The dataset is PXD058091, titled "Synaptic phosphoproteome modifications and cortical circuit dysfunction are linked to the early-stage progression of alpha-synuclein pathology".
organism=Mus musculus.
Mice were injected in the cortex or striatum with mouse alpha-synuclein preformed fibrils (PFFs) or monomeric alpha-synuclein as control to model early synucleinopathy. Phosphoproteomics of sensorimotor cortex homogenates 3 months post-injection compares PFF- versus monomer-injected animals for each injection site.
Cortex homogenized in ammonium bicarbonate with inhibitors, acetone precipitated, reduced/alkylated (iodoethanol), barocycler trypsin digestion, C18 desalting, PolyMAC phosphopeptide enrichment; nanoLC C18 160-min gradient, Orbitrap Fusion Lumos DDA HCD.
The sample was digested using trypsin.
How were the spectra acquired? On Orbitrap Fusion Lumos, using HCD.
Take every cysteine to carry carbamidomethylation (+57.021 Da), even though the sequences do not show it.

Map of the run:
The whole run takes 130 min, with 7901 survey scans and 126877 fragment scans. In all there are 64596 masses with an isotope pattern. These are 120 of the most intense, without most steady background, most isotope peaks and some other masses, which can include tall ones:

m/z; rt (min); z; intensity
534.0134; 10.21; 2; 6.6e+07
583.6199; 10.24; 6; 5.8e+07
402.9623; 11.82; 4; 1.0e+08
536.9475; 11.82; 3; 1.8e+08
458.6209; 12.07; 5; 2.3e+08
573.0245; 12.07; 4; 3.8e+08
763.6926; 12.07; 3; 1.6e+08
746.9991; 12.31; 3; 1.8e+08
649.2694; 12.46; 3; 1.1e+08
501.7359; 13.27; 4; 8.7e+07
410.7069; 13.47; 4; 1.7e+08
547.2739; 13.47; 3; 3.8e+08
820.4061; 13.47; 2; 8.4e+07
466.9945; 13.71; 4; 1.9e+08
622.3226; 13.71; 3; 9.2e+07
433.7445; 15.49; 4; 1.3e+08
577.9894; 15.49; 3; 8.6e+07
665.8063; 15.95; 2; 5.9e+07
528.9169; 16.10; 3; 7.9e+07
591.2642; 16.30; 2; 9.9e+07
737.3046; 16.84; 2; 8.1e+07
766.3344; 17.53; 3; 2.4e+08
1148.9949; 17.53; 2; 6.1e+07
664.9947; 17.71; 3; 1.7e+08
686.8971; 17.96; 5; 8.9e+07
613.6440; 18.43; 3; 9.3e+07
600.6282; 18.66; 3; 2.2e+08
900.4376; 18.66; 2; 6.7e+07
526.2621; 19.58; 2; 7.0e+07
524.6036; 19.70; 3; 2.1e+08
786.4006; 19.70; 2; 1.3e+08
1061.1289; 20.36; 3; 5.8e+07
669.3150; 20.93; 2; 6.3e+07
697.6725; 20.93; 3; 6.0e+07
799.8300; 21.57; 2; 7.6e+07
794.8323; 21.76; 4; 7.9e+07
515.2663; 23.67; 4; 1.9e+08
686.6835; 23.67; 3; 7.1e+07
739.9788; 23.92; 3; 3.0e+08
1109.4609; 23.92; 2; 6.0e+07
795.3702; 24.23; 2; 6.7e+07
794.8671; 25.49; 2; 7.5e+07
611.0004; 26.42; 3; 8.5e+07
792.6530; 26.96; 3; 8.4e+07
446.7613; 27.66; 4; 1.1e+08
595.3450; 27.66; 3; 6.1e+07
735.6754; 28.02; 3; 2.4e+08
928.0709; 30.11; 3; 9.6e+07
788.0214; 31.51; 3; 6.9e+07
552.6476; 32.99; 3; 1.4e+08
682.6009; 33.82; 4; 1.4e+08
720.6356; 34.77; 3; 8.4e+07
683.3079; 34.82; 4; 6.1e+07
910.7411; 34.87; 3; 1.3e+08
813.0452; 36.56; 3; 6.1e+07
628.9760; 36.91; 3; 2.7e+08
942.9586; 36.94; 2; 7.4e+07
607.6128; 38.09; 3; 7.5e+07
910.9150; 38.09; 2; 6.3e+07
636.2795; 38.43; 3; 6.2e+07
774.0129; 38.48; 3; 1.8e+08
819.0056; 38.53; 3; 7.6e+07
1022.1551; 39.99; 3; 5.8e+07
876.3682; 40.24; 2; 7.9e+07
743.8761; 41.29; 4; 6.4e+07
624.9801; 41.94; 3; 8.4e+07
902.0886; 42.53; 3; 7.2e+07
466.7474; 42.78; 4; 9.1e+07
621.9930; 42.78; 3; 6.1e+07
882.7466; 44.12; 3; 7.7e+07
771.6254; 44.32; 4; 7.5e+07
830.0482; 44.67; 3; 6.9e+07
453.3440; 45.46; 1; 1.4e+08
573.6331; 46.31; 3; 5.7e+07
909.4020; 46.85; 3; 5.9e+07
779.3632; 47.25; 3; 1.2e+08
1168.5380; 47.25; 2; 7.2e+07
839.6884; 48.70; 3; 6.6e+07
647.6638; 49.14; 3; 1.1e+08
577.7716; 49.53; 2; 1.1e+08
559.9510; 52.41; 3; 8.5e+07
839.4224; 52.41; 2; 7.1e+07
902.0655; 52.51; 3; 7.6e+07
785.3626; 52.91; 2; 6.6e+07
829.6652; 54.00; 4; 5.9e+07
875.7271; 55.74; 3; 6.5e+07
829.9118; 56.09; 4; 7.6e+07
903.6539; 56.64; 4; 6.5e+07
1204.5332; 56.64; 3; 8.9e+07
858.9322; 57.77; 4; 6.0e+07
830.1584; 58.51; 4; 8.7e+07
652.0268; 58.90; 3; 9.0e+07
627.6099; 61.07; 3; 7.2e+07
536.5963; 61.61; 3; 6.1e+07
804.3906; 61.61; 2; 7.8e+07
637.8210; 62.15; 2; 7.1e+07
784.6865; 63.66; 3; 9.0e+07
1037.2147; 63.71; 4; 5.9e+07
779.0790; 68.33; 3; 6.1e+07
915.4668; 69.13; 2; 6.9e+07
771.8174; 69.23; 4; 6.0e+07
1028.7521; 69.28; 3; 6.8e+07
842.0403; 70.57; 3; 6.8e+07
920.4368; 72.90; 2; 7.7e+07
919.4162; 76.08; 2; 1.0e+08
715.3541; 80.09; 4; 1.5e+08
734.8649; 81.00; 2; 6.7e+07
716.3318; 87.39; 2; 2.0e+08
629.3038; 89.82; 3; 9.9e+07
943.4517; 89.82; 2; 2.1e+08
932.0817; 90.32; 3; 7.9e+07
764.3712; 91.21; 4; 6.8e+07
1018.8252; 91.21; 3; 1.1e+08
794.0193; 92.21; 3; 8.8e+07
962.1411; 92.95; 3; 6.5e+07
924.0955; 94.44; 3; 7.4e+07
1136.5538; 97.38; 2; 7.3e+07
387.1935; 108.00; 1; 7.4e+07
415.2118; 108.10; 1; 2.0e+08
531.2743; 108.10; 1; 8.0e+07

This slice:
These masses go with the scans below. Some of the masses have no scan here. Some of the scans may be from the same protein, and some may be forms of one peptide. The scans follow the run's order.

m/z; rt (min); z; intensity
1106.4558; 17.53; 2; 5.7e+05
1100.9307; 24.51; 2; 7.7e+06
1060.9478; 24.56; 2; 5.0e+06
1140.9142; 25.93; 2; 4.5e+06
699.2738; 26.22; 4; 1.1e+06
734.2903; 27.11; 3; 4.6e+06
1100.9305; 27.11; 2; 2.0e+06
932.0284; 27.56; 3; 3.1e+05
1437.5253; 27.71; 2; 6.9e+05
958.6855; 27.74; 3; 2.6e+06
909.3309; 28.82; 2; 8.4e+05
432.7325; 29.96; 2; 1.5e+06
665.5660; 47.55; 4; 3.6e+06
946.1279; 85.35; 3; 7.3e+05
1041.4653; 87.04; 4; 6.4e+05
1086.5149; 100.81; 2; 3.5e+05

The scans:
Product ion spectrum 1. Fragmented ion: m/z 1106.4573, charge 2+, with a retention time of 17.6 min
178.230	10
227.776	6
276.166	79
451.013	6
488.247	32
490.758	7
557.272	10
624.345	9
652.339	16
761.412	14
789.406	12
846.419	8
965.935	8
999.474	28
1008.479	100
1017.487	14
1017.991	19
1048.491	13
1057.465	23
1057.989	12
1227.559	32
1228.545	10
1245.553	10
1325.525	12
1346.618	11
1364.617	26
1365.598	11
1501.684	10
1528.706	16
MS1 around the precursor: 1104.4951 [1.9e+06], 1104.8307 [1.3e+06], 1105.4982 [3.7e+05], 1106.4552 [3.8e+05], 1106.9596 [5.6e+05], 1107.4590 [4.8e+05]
Assigned peaks: {"y2": 276.166, "y4": 488.247, "precursor-H3PO4++": 1057.465, "b6": 652.339, "b7": 789.406, "y13-H3PO4": 1325.525, "b14-H3PO4": 1346.618, "y5-H3PO4": 557.272, "a6": 624.345, "b8": 846.419}
Putative peptide: LSQSVHHGASS[Phospho]EGSLS[Phospho]PDTR, unlikely; or LSQSVHHGAS[Phospho]SEGSLS[Phospho]PDTR, unlikely; or LSQSVHHGASSEGS[Phospho]LS[Phospho]PDTR, unlikely
The peaks do not settle the modification site.
From: Actin-binding protein WASF3 (Wasf3, Q8VHI6)

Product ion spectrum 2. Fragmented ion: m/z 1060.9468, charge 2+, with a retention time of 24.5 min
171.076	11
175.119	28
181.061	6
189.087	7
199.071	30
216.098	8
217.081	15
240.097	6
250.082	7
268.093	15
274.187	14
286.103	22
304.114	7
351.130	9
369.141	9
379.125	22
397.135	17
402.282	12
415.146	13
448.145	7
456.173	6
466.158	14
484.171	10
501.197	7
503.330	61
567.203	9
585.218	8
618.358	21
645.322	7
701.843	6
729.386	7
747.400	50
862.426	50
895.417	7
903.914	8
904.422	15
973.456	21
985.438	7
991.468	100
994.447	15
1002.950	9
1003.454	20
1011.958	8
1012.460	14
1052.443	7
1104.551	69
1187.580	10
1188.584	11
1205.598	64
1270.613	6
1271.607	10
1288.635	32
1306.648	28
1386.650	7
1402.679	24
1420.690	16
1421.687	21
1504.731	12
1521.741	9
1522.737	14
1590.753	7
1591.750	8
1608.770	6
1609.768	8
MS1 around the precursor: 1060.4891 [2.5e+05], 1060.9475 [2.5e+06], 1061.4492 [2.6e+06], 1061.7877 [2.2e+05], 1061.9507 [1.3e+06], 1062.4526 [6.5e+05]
Assigned peaks: {"y8": 991.468, "y9": 1104.551, "y10": 1205.598, "y4": 503.330, "y7": 862.426, "y6": 747.400, "y11-H2O": 1288.635, "b2-H2O": 199.071, "y1": 175.119, "y11": 1306.648, "y12-H2O": 1402.679, "b3-H3PO4": 286.103, "y8-H2O": 973.456, "y12 13C": 1421.687, "y5": 618.358, "y12": 1420.690, "b2": 217.081, "y16-H3PO4++ 13C": 904.422, "y2": 274.187, "precursor-H3PO4++ 13C": 1012.460, "y13 13C": 1522.737, "b4-H3PO4": 415.146, "y3": 402.282, "y10-NH3": 1188.584, "y10-H2O": 1187.580, "y13": 1521.741, "precursor-H3PO4++": 1011.958, "y14-NH3": 1591.750, "y16-H3PO4++": 903.914, "internal TN": 216.098, "y14 13C": 1609.768, "y14-H2O": 1590.753, "y6-H2O": 729.386, "a2": 189.087, "precursor-NH3++": 1052.443, "y14": 1608.770, "y12-H2O++": 701.843}
Putative peptide: ESS[Phospho]ESTNTTIEDEDTKVR, likely; or ESSES[Phospho]TNTTIEDEDTKVR, unlikely
The peaks do not settle the modification site.
From: Calcium/calmodulin-dependent protein kinase type II subunit alpha (Camk2a, P11798)

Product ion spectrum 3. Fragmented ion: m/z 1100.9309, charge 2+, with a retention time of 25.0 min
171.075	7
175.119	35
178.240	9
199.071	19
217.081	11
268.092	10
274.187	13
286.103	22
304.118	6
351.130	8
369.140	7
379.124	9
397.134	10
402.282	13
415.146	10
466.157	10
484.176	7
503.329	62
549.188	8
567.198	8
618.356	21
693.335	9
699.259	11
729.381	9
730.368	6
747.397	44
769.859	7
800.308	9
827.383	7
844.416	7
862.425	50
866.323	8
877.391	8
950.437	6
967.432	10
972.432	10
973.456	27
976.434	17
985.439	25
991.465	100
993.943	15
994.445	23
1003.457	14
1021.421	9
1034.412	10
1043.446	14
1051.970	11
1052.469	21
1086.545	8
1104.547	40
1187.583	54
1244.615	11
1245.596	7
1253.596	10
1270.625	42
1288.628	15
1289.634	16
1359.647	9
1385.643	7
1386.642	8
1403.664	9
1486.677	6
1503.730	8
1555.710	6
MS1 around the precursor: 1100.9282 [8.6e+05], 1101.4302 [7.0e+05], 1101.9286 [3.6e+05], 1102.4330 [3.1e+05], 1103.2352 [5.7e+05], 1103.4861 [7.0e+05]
Assigned peaks: {"y8": 991.465, "y4": 503.329, "y10-H3PO4": 1187.583, "y7": 862.425, "y6": 747.397, "y9": 1104.547, "y1": 175.119, "y8-H2O": 973.456, "b3-H2O": 286.103, "y5": 618.356, "b2-H2O": 199.071, "y11-H3PO4 13C": 1289.634, "y11-H3PO4": 1288.628, "y2": 274.187, "y3": 402.282, "b2": 217.081, "b4-H2O": 415.146, "y6-H2O": 729.381, "y9-H2O": 1086.545, "y13-H3PO4": 1503.730, "y7-H2O": 844.416, "y6-NH3": 730.368, "b3": 304.118}
Putative peptide: ESSES[Phospho]TNTT[Phospho]IEDEDTKVR, possible; or ESS[Phospho]ESTNTT[Phospho]IEDEDTKVR, unlikely; or ESSEST[Phospho]NTT[Phospho]IEDEDTKVR, unlikely
The peaks do not settle the modification site.
From: Calcium/calmodulin-dependent protein kinase type II subunit alpha (Camk2a, P11798)

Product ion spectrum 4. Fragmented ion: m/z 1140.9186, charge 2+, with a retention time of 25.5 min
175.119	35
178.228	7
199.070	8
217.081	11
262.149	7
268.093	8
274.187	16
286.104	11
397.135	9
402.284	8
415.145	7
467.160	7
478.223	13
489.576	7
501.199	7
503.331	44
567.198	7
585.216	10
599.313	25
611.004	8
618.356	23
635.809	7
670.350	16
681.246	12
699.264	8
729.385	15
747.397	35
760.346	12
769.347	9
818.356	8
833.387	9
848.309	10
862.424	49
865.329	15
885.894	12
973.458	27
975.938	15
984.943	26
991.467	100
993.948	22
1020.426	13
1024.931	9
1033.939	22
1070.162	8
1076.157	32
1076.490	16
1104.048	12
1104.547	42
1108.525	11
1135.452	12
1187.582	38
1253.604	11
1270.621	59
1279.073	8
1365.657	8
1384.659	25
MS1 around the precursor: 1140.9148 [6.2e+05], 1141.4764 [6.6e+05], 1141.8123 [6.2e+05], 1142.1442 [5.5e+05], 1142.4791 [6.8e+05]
Assigned peaks: {"y8": 991.467, "y7": 862.424, "y4": 503.331, "y9": 1104.547, "y10-H3PO4": 1187.582, "y1": 175.119, "y6": 747.397, "y8-H2O": 973.458, "y5": 618.356, "y2": 274.187, "y6-H2O": 729.385, "b3-H3PO4": 286.104, "b2": 217.081, "y3": 402.284, "b2-H2O": 199.070, "b4-H3PO4": 415.145}
Putative peptide: ESS[Phospho]ES[Phospho]TNTT[Phospho]IEDEDTKVR, unlikely; or ESSES[Phospho]T[Phospho]NTT[Phospho]IEDEDTKVR, unlikely; or ESS[Phospho]EST[Phospho]NTT[Phospho]IEDEDTKVR, unlikely; or ESS[Phospho]ES[Phospho]T[Phospho]NTTIEDEDTKVR, unlikely
The peaks do not settle the modification site.
From: Calcium/calmodulin-dependent protein kinase type II subunit alpha (Camk2a, P11798), if the peptide is right

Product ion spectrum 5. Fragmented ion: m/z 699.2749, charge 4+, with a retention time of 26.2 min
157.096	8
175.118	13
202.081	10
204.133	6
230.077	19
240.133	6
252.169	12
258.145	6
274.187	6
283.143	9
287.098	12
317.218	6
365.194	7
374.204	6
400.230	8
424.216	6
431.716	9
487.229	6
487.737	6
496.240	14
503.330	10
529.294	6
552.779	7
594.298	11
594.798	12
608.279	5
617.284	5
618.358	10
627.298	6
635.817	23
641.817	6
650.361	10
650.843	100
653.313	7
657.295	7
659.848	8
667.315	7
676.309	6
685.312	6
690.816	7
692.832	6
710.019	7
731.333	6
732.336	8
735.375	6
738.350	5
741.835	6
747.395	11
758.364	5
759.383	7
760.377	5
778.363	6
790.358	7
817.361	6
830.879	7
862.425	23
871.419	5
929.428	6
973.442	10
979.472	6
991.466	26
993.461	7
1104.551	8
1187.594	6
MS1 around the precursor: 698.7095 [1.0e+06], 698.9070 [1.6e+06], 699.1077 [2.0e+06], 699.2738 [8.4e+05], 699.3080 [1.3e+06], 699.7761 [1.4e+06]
Assigned peaks: {"y8": 991.466, "y7": 862.425, "b2": 230.077, "y8++": 496.240, "y1": 175.118, "y10-H3PO4++ 13C": 594.798, "y4++": 252.169, "b3": 287.098, "y10-H3PO4++": 594.298, "y6": 747.395, "y5": 618.358, "y4": 503.330, "a2": 202.081, "y7++": 431.716, "y9": 1104.551, "y6-H2O++": 365.194, "y9++": 552.779, "y2": 274.187, "y10-H3PO4": 1187.594, "y6++": 374.204, "y8-H2O++": 487.229, "b8": 817.361}
Putative peptide: NDGVKESSES[Phospho]T[Phospho]NTT[Phospho]IEDEDTKVR, unlikely; or NDGVKESS[Phospho]ES[Phospho]TNTT[Phospho]IEDEDTKVR, unlikely; or NDGVKES[Phospho]S[Phospho]ESTNTT[Phospho]IEDEDTKVR, unlikely; or NDGVKES[Phospho]SES[Phospho]TNTT[Phospho]IEDEDTKVR, unlikely
The peaks do not settle the modification site.
From: Calcium/calmodulin-dependent protein kinase type II subunit alpha (Camk2a, P11798), if the peptide is right

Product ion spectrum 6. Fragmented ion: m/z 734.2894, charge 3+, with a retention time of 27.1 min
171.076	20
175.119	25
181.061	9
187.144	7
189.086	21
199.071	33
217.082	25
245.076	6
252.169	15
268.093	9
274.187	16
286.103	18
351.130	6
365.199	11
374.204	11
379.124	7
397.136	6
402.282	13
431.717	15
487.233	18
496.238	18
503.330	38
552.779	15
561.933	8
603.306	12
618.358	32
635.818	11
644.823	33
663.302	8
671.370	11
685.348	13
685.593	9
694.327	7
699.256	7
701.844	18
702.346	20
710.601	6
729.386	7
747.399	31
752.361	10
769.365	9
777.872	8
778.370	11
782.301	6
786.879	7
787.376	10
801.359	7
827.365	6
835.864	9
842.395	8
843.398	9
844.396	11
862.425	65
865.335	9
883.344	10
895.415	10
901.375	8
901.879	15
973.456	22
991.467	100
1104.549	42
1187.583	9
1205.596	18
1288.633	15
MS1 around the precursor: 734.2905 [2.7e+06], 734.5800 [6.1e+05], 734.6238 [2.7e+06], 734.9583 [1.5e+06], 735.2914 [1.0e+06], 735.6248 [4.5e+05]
Assigned peaks: {"y8": 991.467, "y7": 862.425, "y9": 1104.549, "y4": 503.330, "b2-H2O": 199.071, "y11-H3PO4++": 644.823, "y5": 618.358, "y6": 747.399, "b2": 217.082, "y1": 175.119, "y8-H2O": 973.456, "a2": 189.086, "y12-H3PO4++ 13C": 702.346, "y8++": 496.238, "y10": 1205.596, "y8-H2O++": 487.233, "b3-H2O": 286.103, "y12-H3PO4++": 701.844, "y2": 274.187, "y7++": 431.717, "y9++": 552.779, "y11-H3PO4": 1288.633, "y4++": 252.169, "y3": 402.282, "y10++": 603.306, "y6-H2O++": 365.199, "y6++": 374.204, "y13-H3PO4++": 752.361, "y10-H2O": 1187.583, "y14-H3PO4++": 835.864, "y6-H2O": 729.386, "y13++": 801.359, "internal ED": 245.076}
Putative peptide: ESSES[Phospho]TNT[Phospho]TIEDEDTKVR, probable; or ESS[Phospho]ESTNT[Phospho]TIEDEDTKVR, unlikely
The peaks do not settle the modification site.
From: Calcium/calmodulin-dependent protein kinase type II subunit alpha (Camk2a, P11798)

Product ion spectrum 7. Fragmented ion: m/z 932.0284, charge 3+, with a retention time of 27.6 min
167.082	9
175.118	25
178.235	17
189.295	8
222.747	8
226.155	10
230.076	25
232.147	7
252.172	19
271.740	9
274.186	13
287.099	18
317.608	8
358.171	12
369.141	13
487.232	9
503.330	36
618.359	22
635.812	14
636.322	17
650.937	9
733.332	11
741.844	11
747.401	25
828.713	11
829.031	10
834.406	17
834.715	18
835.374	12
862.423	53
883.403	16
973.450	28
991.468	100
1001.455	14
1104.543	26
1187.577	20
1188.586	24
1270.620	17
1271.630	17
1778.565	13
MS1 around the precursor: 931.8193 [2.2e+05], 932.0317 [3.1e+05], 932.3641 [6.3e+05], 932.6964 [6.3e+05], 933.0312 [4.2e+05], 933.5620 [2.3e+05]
Assigned peaks: {"y8": 991.468, "y7": 862.423, "y4": 503.330, "y8-H2O": 973.450, "y9": 1104.543, "b2": 230.076, "y1": 175.118, "y6": 747.401, "y10-NH3": 1188.586, "y5": 618.359, "y10-H2O": 1187.577, "y4++": 252.172, "b3": 287.099, "y2": 274.186, "b4-NH3": 369.141, "y8-H2O++": 487.232}
Putative peptide: NDGVKES[Phospho]S[Phospho]ES[Phospho]TNTTIEDEDTKVR, unlikely; or NDGVKES[Phospho]S[Phospho]EST[Phospho]NTTIEDEDTKVR, unlikely; or NDGVKES[Phospho]SES[Phospho]T[Phospho]NTTIEDEDTKVR, unlikely; or NDGVKES[Phospho]S[Phospho]ESTNTT[Phospho]IEDEDTKVR, unlikely
The peaks do not settle the modification site.
From: Calcium/calmodulin-dependent protein kinase type II subunit alpha (Camk2a, P11798), if the peptide is right

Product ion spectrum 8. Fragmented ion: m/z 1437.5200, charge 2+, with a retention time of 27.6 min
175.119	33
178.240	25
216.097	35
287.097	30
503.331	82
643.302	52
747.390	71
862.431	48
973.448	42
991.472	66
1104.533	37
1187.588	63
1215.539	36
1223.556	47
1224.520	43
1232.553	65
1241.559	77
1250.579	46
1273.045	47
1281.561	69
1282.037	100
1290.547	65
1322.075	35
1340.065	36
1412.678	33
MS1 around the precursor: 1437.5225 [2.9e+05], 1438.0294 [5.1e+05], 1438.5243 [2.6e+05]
Assigned peaks: {"y4": 503.331, "y6": 747.390, "y8": 991.472, "y10-H3PO4": 1187.588, "b6": 643.302, "y7": 862.431, "y8-H2O": 973.448, "y9": 1104.533, "internal TN": 216.097, "y1": 175.119, "b3": 287.097}
Putative peptide: NDGVKES[Phospho]S[Phospho]ES[Phospho]TNTT[Phospho]IEDEDTKVR, unlikely; or NDGVKES[Phospho]S[Phospho]EST[Phospho]NTT[Phospho]IEDEDTKVR, unlikely; or NDGVKES[Phospho]SES[Phospho]T[Phospho]NTT[Phospho]IEDEDTKVR, unlikely; or NDGVKES[Phospho]S[Phospho]ES[Phospho]T[Phospho]NTTIEDEDTKVR, unlikely
The peaks do not settle the modification site.
From: Calcium/calmodulin-dependent protein kinase type II subunit alpha (Camk2a, P11798), if the peptide is right

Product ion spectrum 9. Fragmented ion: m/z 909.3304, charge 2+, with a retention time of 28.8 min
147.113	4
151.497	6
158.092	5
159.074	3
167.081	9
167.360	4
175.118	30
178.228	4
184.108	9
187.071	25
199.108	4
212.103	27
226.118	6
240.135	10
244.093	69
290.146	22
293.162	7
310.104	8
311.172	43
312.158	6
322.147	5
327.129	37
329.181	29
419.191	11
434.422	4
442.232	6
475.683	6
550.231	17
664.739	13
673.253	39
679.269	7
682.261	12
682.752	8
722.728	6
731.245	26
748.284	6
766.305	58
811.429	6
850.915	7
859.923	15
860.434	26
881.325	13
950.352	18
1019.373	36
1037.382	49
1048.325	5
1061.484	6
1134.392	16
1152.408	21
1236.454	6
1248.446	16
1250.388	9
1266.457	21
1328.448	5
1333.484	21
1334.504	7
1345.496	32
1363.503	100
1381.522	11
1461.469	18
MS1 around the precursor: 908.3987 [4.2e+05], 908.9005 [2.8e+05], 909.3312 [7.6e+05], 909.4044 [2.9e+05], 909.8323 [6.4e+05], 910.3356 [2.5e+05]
Assigned peaks: {"y12-H3PO4": 1363.503, "b3": 244.093, "y6": 766.305, "y9-H3PO4": 1037.382, "internal PND": 327.129, "y1": 175.118, "internal PN": 212.103, "y12++": 731.245, "b2": 187.071, "y2": 290.146, "y11-H3PO4": 1266.457, "y10-H3PO4": 1152.408, "y8-H3PO4": 950.352, "y12": 1461.469, "y4": 550.231, "y7": 881.325, "y12-H3PO4++": 682.261, "y3": 419.191, "y10": 1250.388, "internal PN-CO": 184.108, "y5": 679.269, "y12-NH3++": 722.728, "y8-H3PO4++": 475.683, "y6-H2O": 748.284, "y1-NH3": 158.092, "y8": 1048.325, "a2": 159.074}
Putative peptide: ADGIPNDSS[Phospho]DSEMEDR, confident
From: 3'-5' RNA helicase YTHDC2 (Ythdc2, B2RR83)

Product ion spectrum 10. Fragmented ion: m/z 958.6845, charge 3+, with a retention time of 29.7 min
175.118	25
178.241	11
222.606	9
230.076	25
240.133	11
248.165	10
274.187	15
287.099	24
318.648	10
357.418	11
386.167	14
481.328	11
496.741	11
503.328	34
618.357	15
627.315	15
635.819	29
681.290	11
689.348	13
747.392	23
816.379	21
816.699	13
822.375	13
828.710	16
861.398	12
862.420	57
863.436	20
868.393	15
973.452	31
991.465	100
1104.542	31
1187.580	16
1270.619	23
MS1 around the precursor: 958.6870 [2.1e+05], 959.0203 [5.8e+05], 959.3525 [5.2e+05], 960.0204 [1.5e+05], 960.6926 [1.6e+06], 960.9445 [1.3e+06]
Assigned peaks: {"y8": 991.465, "y7": 862.420, "y4": 503.328, "y8-H2O": 973.452, "y9": 1104.542, "b2": 230.076, "y1": 175.118, "b3": 287.099, "y6": 747.392, "y10-H2O": 1187.580, "y2": 274.187, "y5": 618.357, "b4": 386.167}
Putative peptide: NDGVKES[Phospho]S[Phospho]ES[Phospho]T[Phospho]NTTIEDEDTKVR, unlikely; or NDGVKES[Phospho]S[Phospho]ES[Phospho]TNT[Phospho]TIEDEDTKVR, unlikely; or NDGVKES[Phospho]S[Phospho]ES[Phospho]TNTT[Phospho]IEDEDTKVR, unlikely; or NDGVKES[Phospho]S[Phospho]EST[Phospho]NT[Phospho]TIEDEDTKVR, unlikely
The peaks do not settle the modification site.
From: Calcium/calmodulin-dependent protein kinase type II subunit alpha (Camk2a, P11798), if the peptide is right

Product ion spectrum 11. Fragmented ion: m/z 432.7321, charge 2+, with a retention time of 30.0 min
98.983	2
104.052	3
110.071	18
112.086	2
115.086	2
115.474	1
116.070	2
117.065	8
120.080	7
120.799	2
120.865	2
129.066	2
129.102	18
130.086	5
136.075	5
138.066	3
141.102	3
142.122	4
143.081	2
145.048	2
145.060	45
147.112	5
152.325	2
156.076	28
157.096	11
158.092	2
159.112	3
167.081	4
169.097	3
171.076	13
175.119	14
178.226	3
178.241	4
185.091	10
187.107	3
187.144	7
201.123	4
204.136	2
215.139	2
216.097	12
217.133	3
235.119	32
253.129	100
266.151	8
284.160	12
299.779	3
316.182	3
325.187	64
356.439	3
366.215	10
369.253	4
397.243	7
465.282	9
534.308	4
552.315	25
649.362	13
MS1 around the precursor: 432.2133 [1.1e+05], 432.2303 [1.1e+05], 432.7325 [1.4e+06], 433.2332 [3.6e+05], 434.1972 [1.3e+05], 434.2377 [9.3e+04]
Assigned peaks: {"y2": 253.129, "y6++": 325.187, "b2": 145.060, "y2-H2O": 235.119, "y1": 156.076, "y5": 552.315, "H immonium": 110.071, "y6": 649.362, "internal PSV": 284.160, "b3": 216.097, "internal PS-CO": 157.096, "y3": 366.215, "internal PS": 185.091, "y4": 465.282, "a2": 117.065, "internal PSV-H2O": 266.151, "internal PSVL": 397.243, "y5-H2O": 534.308, "internal PS-H2O": 167.081, "internal SV-CO": 159.112, "y6-H2O++": 316.182, "internal AP": 169.097, "y1-H2O": 138.066, "internal AP-CO": 141.102, "internal SV": 187.107, "internal GA": 129.066}
Putative peptide: SGAPSVLPH, confident
From: Calcium/calmodulin-dependent protein kinase type II subunit alpha (Camk2a, P11798)

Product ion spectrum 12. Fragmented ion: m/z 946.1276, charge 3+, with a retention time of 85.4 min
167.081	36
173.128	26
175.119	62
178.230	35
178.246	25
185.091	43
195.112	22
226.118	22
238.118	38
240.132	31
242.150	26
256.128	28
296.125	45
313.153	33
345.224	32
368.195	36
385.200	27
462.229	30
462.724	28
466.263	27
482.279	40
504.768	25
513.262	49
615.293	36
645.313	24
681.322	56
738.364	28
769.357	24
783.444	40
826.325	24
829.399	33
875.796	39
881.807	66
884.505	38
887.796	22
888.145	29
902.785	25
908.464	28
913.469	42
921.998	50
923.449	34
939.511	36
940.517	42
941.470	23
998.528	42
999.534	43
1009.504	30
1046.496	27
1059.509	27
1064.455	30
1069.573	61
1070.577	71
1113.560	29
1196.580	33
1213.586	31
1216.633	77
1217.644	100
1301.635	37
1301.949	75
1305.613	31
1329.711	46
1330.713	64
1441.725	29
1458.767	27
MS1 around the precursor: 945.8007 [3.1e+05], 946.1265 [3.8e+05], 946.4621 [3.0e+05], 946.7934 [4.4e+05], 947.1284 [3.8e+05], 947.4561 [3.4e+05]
Assigned peaks: {"y11 13C": 1217.644, "y11": 1216.633, "y10 13C": 1070.577, "y12 13C": 1330.713, "y1": 175.119, "y10": 1069.573, "internal PSSIQ": 513.262, "y12": 1329.711, "b3-H3PO4": 296.125, "y9 13C": 999.534, "y9": 998.528, "precursor-H3PO4+++": 913.469, "y7": 783.444, "y4": 482.279, "y8": 884.505, "y3": 345.224}
Putative peptide: ES[Phospho]PSEGSLQPSSIQIFANTSTLHGIR, unlikely; or ESPSEGSLQPSS[Phospho]IQIFANTSTLHGIR, unlikely; or ESPSEGSLQPS[Phospho]SIQIFANTSTLHGIR, unlikely; or ESPSEGS[Phospho]LQPSSIQIFANTSTLHGIR, unlikely
The peaks do not settle the modification site.
From: Acid-sensing ion channel 2 (Asic2, Q925H0), if the peptide is right

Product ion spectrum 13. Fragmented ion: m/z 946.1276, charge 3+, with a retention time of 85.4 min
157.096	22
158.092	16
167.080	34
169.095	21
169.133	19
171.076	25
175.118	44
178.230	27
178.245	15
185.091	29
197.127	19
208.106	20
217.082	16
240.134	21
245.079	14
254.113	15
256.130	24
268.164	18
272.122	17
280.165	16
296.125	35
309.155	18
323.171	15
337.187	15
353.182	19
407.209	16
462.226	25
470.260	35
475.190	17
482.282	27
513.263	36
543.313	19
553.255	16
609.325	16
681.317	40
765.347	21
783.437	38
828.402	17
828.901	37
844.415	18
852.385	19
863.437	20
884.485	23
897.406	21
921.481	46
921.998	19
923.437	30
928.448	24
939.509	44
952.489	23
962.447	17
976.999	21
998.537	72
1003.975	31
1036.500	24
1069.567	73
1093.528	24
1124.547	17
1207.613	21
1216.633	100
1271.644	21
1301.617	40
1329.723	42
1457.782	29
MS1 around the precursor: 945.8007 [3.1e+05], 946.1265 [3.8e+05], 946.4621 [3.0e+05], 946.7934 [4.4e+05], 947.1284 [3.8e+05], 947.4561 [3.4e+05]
Assigned peaks: {"y11": 1216.633, "y10": 1069.567, "y9": 998.537, "y17++": 921.481, "y1": 175.118, "y12": 1329.723, "y24-H2O++": 1301.617, "y7": 783.437, "internal PSSIQ": 513.263, "b3-H2O": 296.125, "y13": 1457.782, "y4": 482.282, "y8": 884.485, "y18-NH3++": 976.999, "b9-H3PO4": 897.406, "internal SPS": 272.122, "y1-NH3": 158.092, "b2": 217.082, "internal SPS-H2O": 254.113}
Putative peptide: ESPSEGS[Phospho]LQPSSIQIFANTSTLHGIR, unlikely; or ESPS[Phospho]EGSLQPSSIQIFANTSTLHGIR, unlikely; or ES[Phospho]PSEGSLQPSSIQIFANTSTLHGIR, unlikely
The peaks do not settle the modification site.
From: Acid-sensing ion channel 2 (Asic2, Q925H0)

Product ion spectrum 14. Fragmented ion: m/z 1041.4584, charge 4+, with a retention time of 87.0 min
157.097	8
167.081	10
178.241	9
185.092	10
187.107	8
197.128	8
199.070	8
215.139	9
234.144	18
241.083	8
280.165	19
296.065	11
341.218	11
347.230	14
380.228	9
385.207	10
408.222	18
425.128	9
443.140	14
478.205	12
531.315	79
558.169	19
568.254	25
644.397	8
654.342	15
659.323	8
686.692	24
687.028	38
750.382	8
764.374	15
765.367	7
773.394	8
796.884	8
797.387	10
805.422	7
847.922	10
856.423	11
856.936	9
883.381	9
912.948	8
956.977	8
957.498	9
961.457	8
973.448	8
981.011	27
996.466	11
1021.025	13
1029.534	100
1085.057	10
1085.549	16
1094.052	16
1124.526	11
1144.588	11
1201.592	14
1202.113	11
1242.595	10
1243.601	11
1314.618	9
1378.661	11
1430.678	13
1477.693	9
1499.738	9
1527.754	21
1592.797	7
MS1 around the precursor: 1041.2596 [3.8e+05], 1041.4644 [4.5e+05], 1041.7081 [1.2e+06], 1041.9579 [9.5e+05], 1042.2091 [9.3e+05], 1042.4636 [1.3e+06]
Assigned peaks: {"y18++": 1029.534, "y5": 531.315, "y18+++ 13C": 687.028, "y17++": 981.011, "b6-H3PO4": 568.254, "y18+++": 686.692, "y2": 234.144, "b5-H3PO4": 408.222, "y19-NH3++": 1085.549, "y19++": 1094.052, "y17+++": 654.342, "y3": 347.230, "y18-NH3++": 1021.025, "b10-H3PO4": 996.466, "b3": 296.065, "b11-H3PO4": 1124.526, "internal PS-H2O": 167.081, "internal PSLS": 385.207, "internal PS": 185.092, "y19-H2O++": 1085.057, "internal TL": 215.139, "b9-H3PO4": 883.381, "internal TL-H2O": 197.128, "y6": 644.397, "internal PS-CO": 157.097}
Putative peptide: AGS[Phospho]PLCNSNLQDS[Phospho]EEDVEPPSYHLFREDATLPSLSK, likely; or AGS[Phospho]PLCNS[Phospho]NLQDSEEDVEPPSYHLFREDATLPSLSK, unlikely
The peaks do not settle the modification site.
From: Rho GTPase-activating protein 35 (Arhgap35, Q91YM2)

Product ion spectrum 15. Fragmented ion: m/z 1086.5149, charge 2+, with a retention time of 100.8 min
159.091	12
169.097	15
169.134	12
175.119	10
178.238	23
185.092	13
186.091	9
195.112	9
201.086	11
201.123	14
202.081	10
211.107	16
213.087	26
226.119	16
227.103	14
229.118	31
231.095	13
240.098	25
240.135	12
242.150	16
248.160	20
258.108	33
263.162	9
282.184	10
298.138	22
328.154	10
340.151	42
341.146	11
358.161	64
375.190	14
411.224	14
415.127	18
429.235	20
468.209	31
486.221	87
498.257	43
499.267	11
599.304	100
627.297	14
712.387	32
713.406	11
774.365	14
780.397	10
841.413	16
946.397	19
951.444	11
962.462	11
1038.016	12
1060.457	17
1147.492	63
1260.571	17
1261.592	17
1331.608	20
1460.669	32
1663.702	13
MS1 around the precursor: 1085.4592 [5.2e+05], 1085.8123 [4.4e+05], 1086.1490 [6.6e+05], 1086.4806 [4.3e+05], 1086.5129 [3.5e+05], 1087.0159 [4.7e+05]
Assigned peaks: {"b5": 599.304, "b4": 486.221, "b3": 358.161, "y10": 1147.492, "y4": 498.257, "b3-H2O": 340.151, "internal EQ": 258.108, "b6": 712.387, "y13": 1460.669, "b4-H2O": 468.209, "b2": 229.118, "internal TE-H2O": 213.087, "internal EQ-H2O": 240.098, "y12": 1331.608, "y2": 248.160, "y11": 1260.571, "y9": 1060.457, "internal QL": 242.150, "b2-H2O": 211.107, "y6": 774.365, "y3": 411.224, "y5": 627.297, "a2": 201.123, "internal TE": 231.095, "internal EA": 201.086, "internal SN": 202.081}
Putative peptide: [Formyl]-VTEQLIEAISNGDFESYTK, probable
From: Calcium/calmodulin-dependent protein kinase type II subunit alpha (Camk2a, P11798)

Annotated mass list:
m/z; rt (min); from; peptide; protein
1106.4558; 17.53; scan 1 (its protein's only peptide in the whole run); LSQSVHHGASS[Phospho]EGSLS[Phospho]PDTR (site uncertain); Wasf3 (rests on one peptide)
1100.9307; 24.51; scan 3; ESSES[Phospho]TNTT[Phospho]IEDEDTKVR (site uncertain); Camk2a
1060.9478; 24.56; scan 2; ESS[Phospho]ESTNTTIEDEDTKVR (site uncertain); Camk2a
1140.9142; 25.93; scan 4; ESS[Phospho]ES[Phospho]TNTT[Phospho]IEDEDTKVR (only a guess); Camk2a, if the peptide is right
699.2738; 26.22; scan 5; NDGVKESSES[Phospho]T[Phospho]NTT[Phospho]IEDEDTKVR (only a guess); Camk2a, if the peptide is right
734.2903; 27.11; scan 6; ESSES[Phospho]TNT[Phospho]TIEDEDTKVR (site uncertain); Camk2a
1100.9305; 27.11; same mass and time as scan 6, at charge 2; ESSES[Phospho]TNT[Phospho]TIEDEDTKVR (site uncertain); Camk2a
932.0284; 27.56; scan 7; NDGVKES[Phospho]S[Phospho]ES[Phospho]TNTTIEDEDTKVR (only a guess); Camk2a, if the peptide is right
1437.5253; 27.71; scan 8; NDGVKES[Phospho]S[Phospho]ES[Phospho]TNTT[Phospho]IEDEDTKVR (only a guess); Camk2a, if the peptide is right
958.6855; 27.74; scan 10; NDGVKES[Phospho]S[Phospho]ES[Phospho]T[Phospho]NTTIEDEDTKVR (only a guess); Camk2a, if the peptide is right
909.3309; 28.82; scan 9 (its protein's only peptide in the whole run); ADGIPNDSS[Phospho]DSEMEDR; Ythdc2 (rests on one peptide)
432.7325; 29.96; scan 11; SGAPSVLPH; Camk2a
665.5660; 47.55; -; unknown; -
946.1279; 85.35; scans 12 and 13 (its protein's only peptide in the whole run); ESPSEGS[Phospho]LQPSSIQIFANTSTLHGIR (site uncertain); Asic2 (rests on one peptide)
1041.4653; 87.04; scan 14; AGS[Phospho]PLCNSNLQDS[Phospho]EEDVEPPSYHLFREDATLPSLSK (site uncertain); Arhgap35
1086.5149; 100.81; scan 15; [Formyl]-VTEQLIEAISNGDFESYTK; Camk2a

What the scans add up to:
- Scans 2, 3, 6, 11 and 15: 3 peptides of Calcium/calmodulin-dependent protein kinase type II subunit alpha (Camk2a, P11798). These scans cover residues 329-346, 353-371 and 470-478 of its 478 residues. Scans 4, 5, 7, 8 and 10 may belong here too.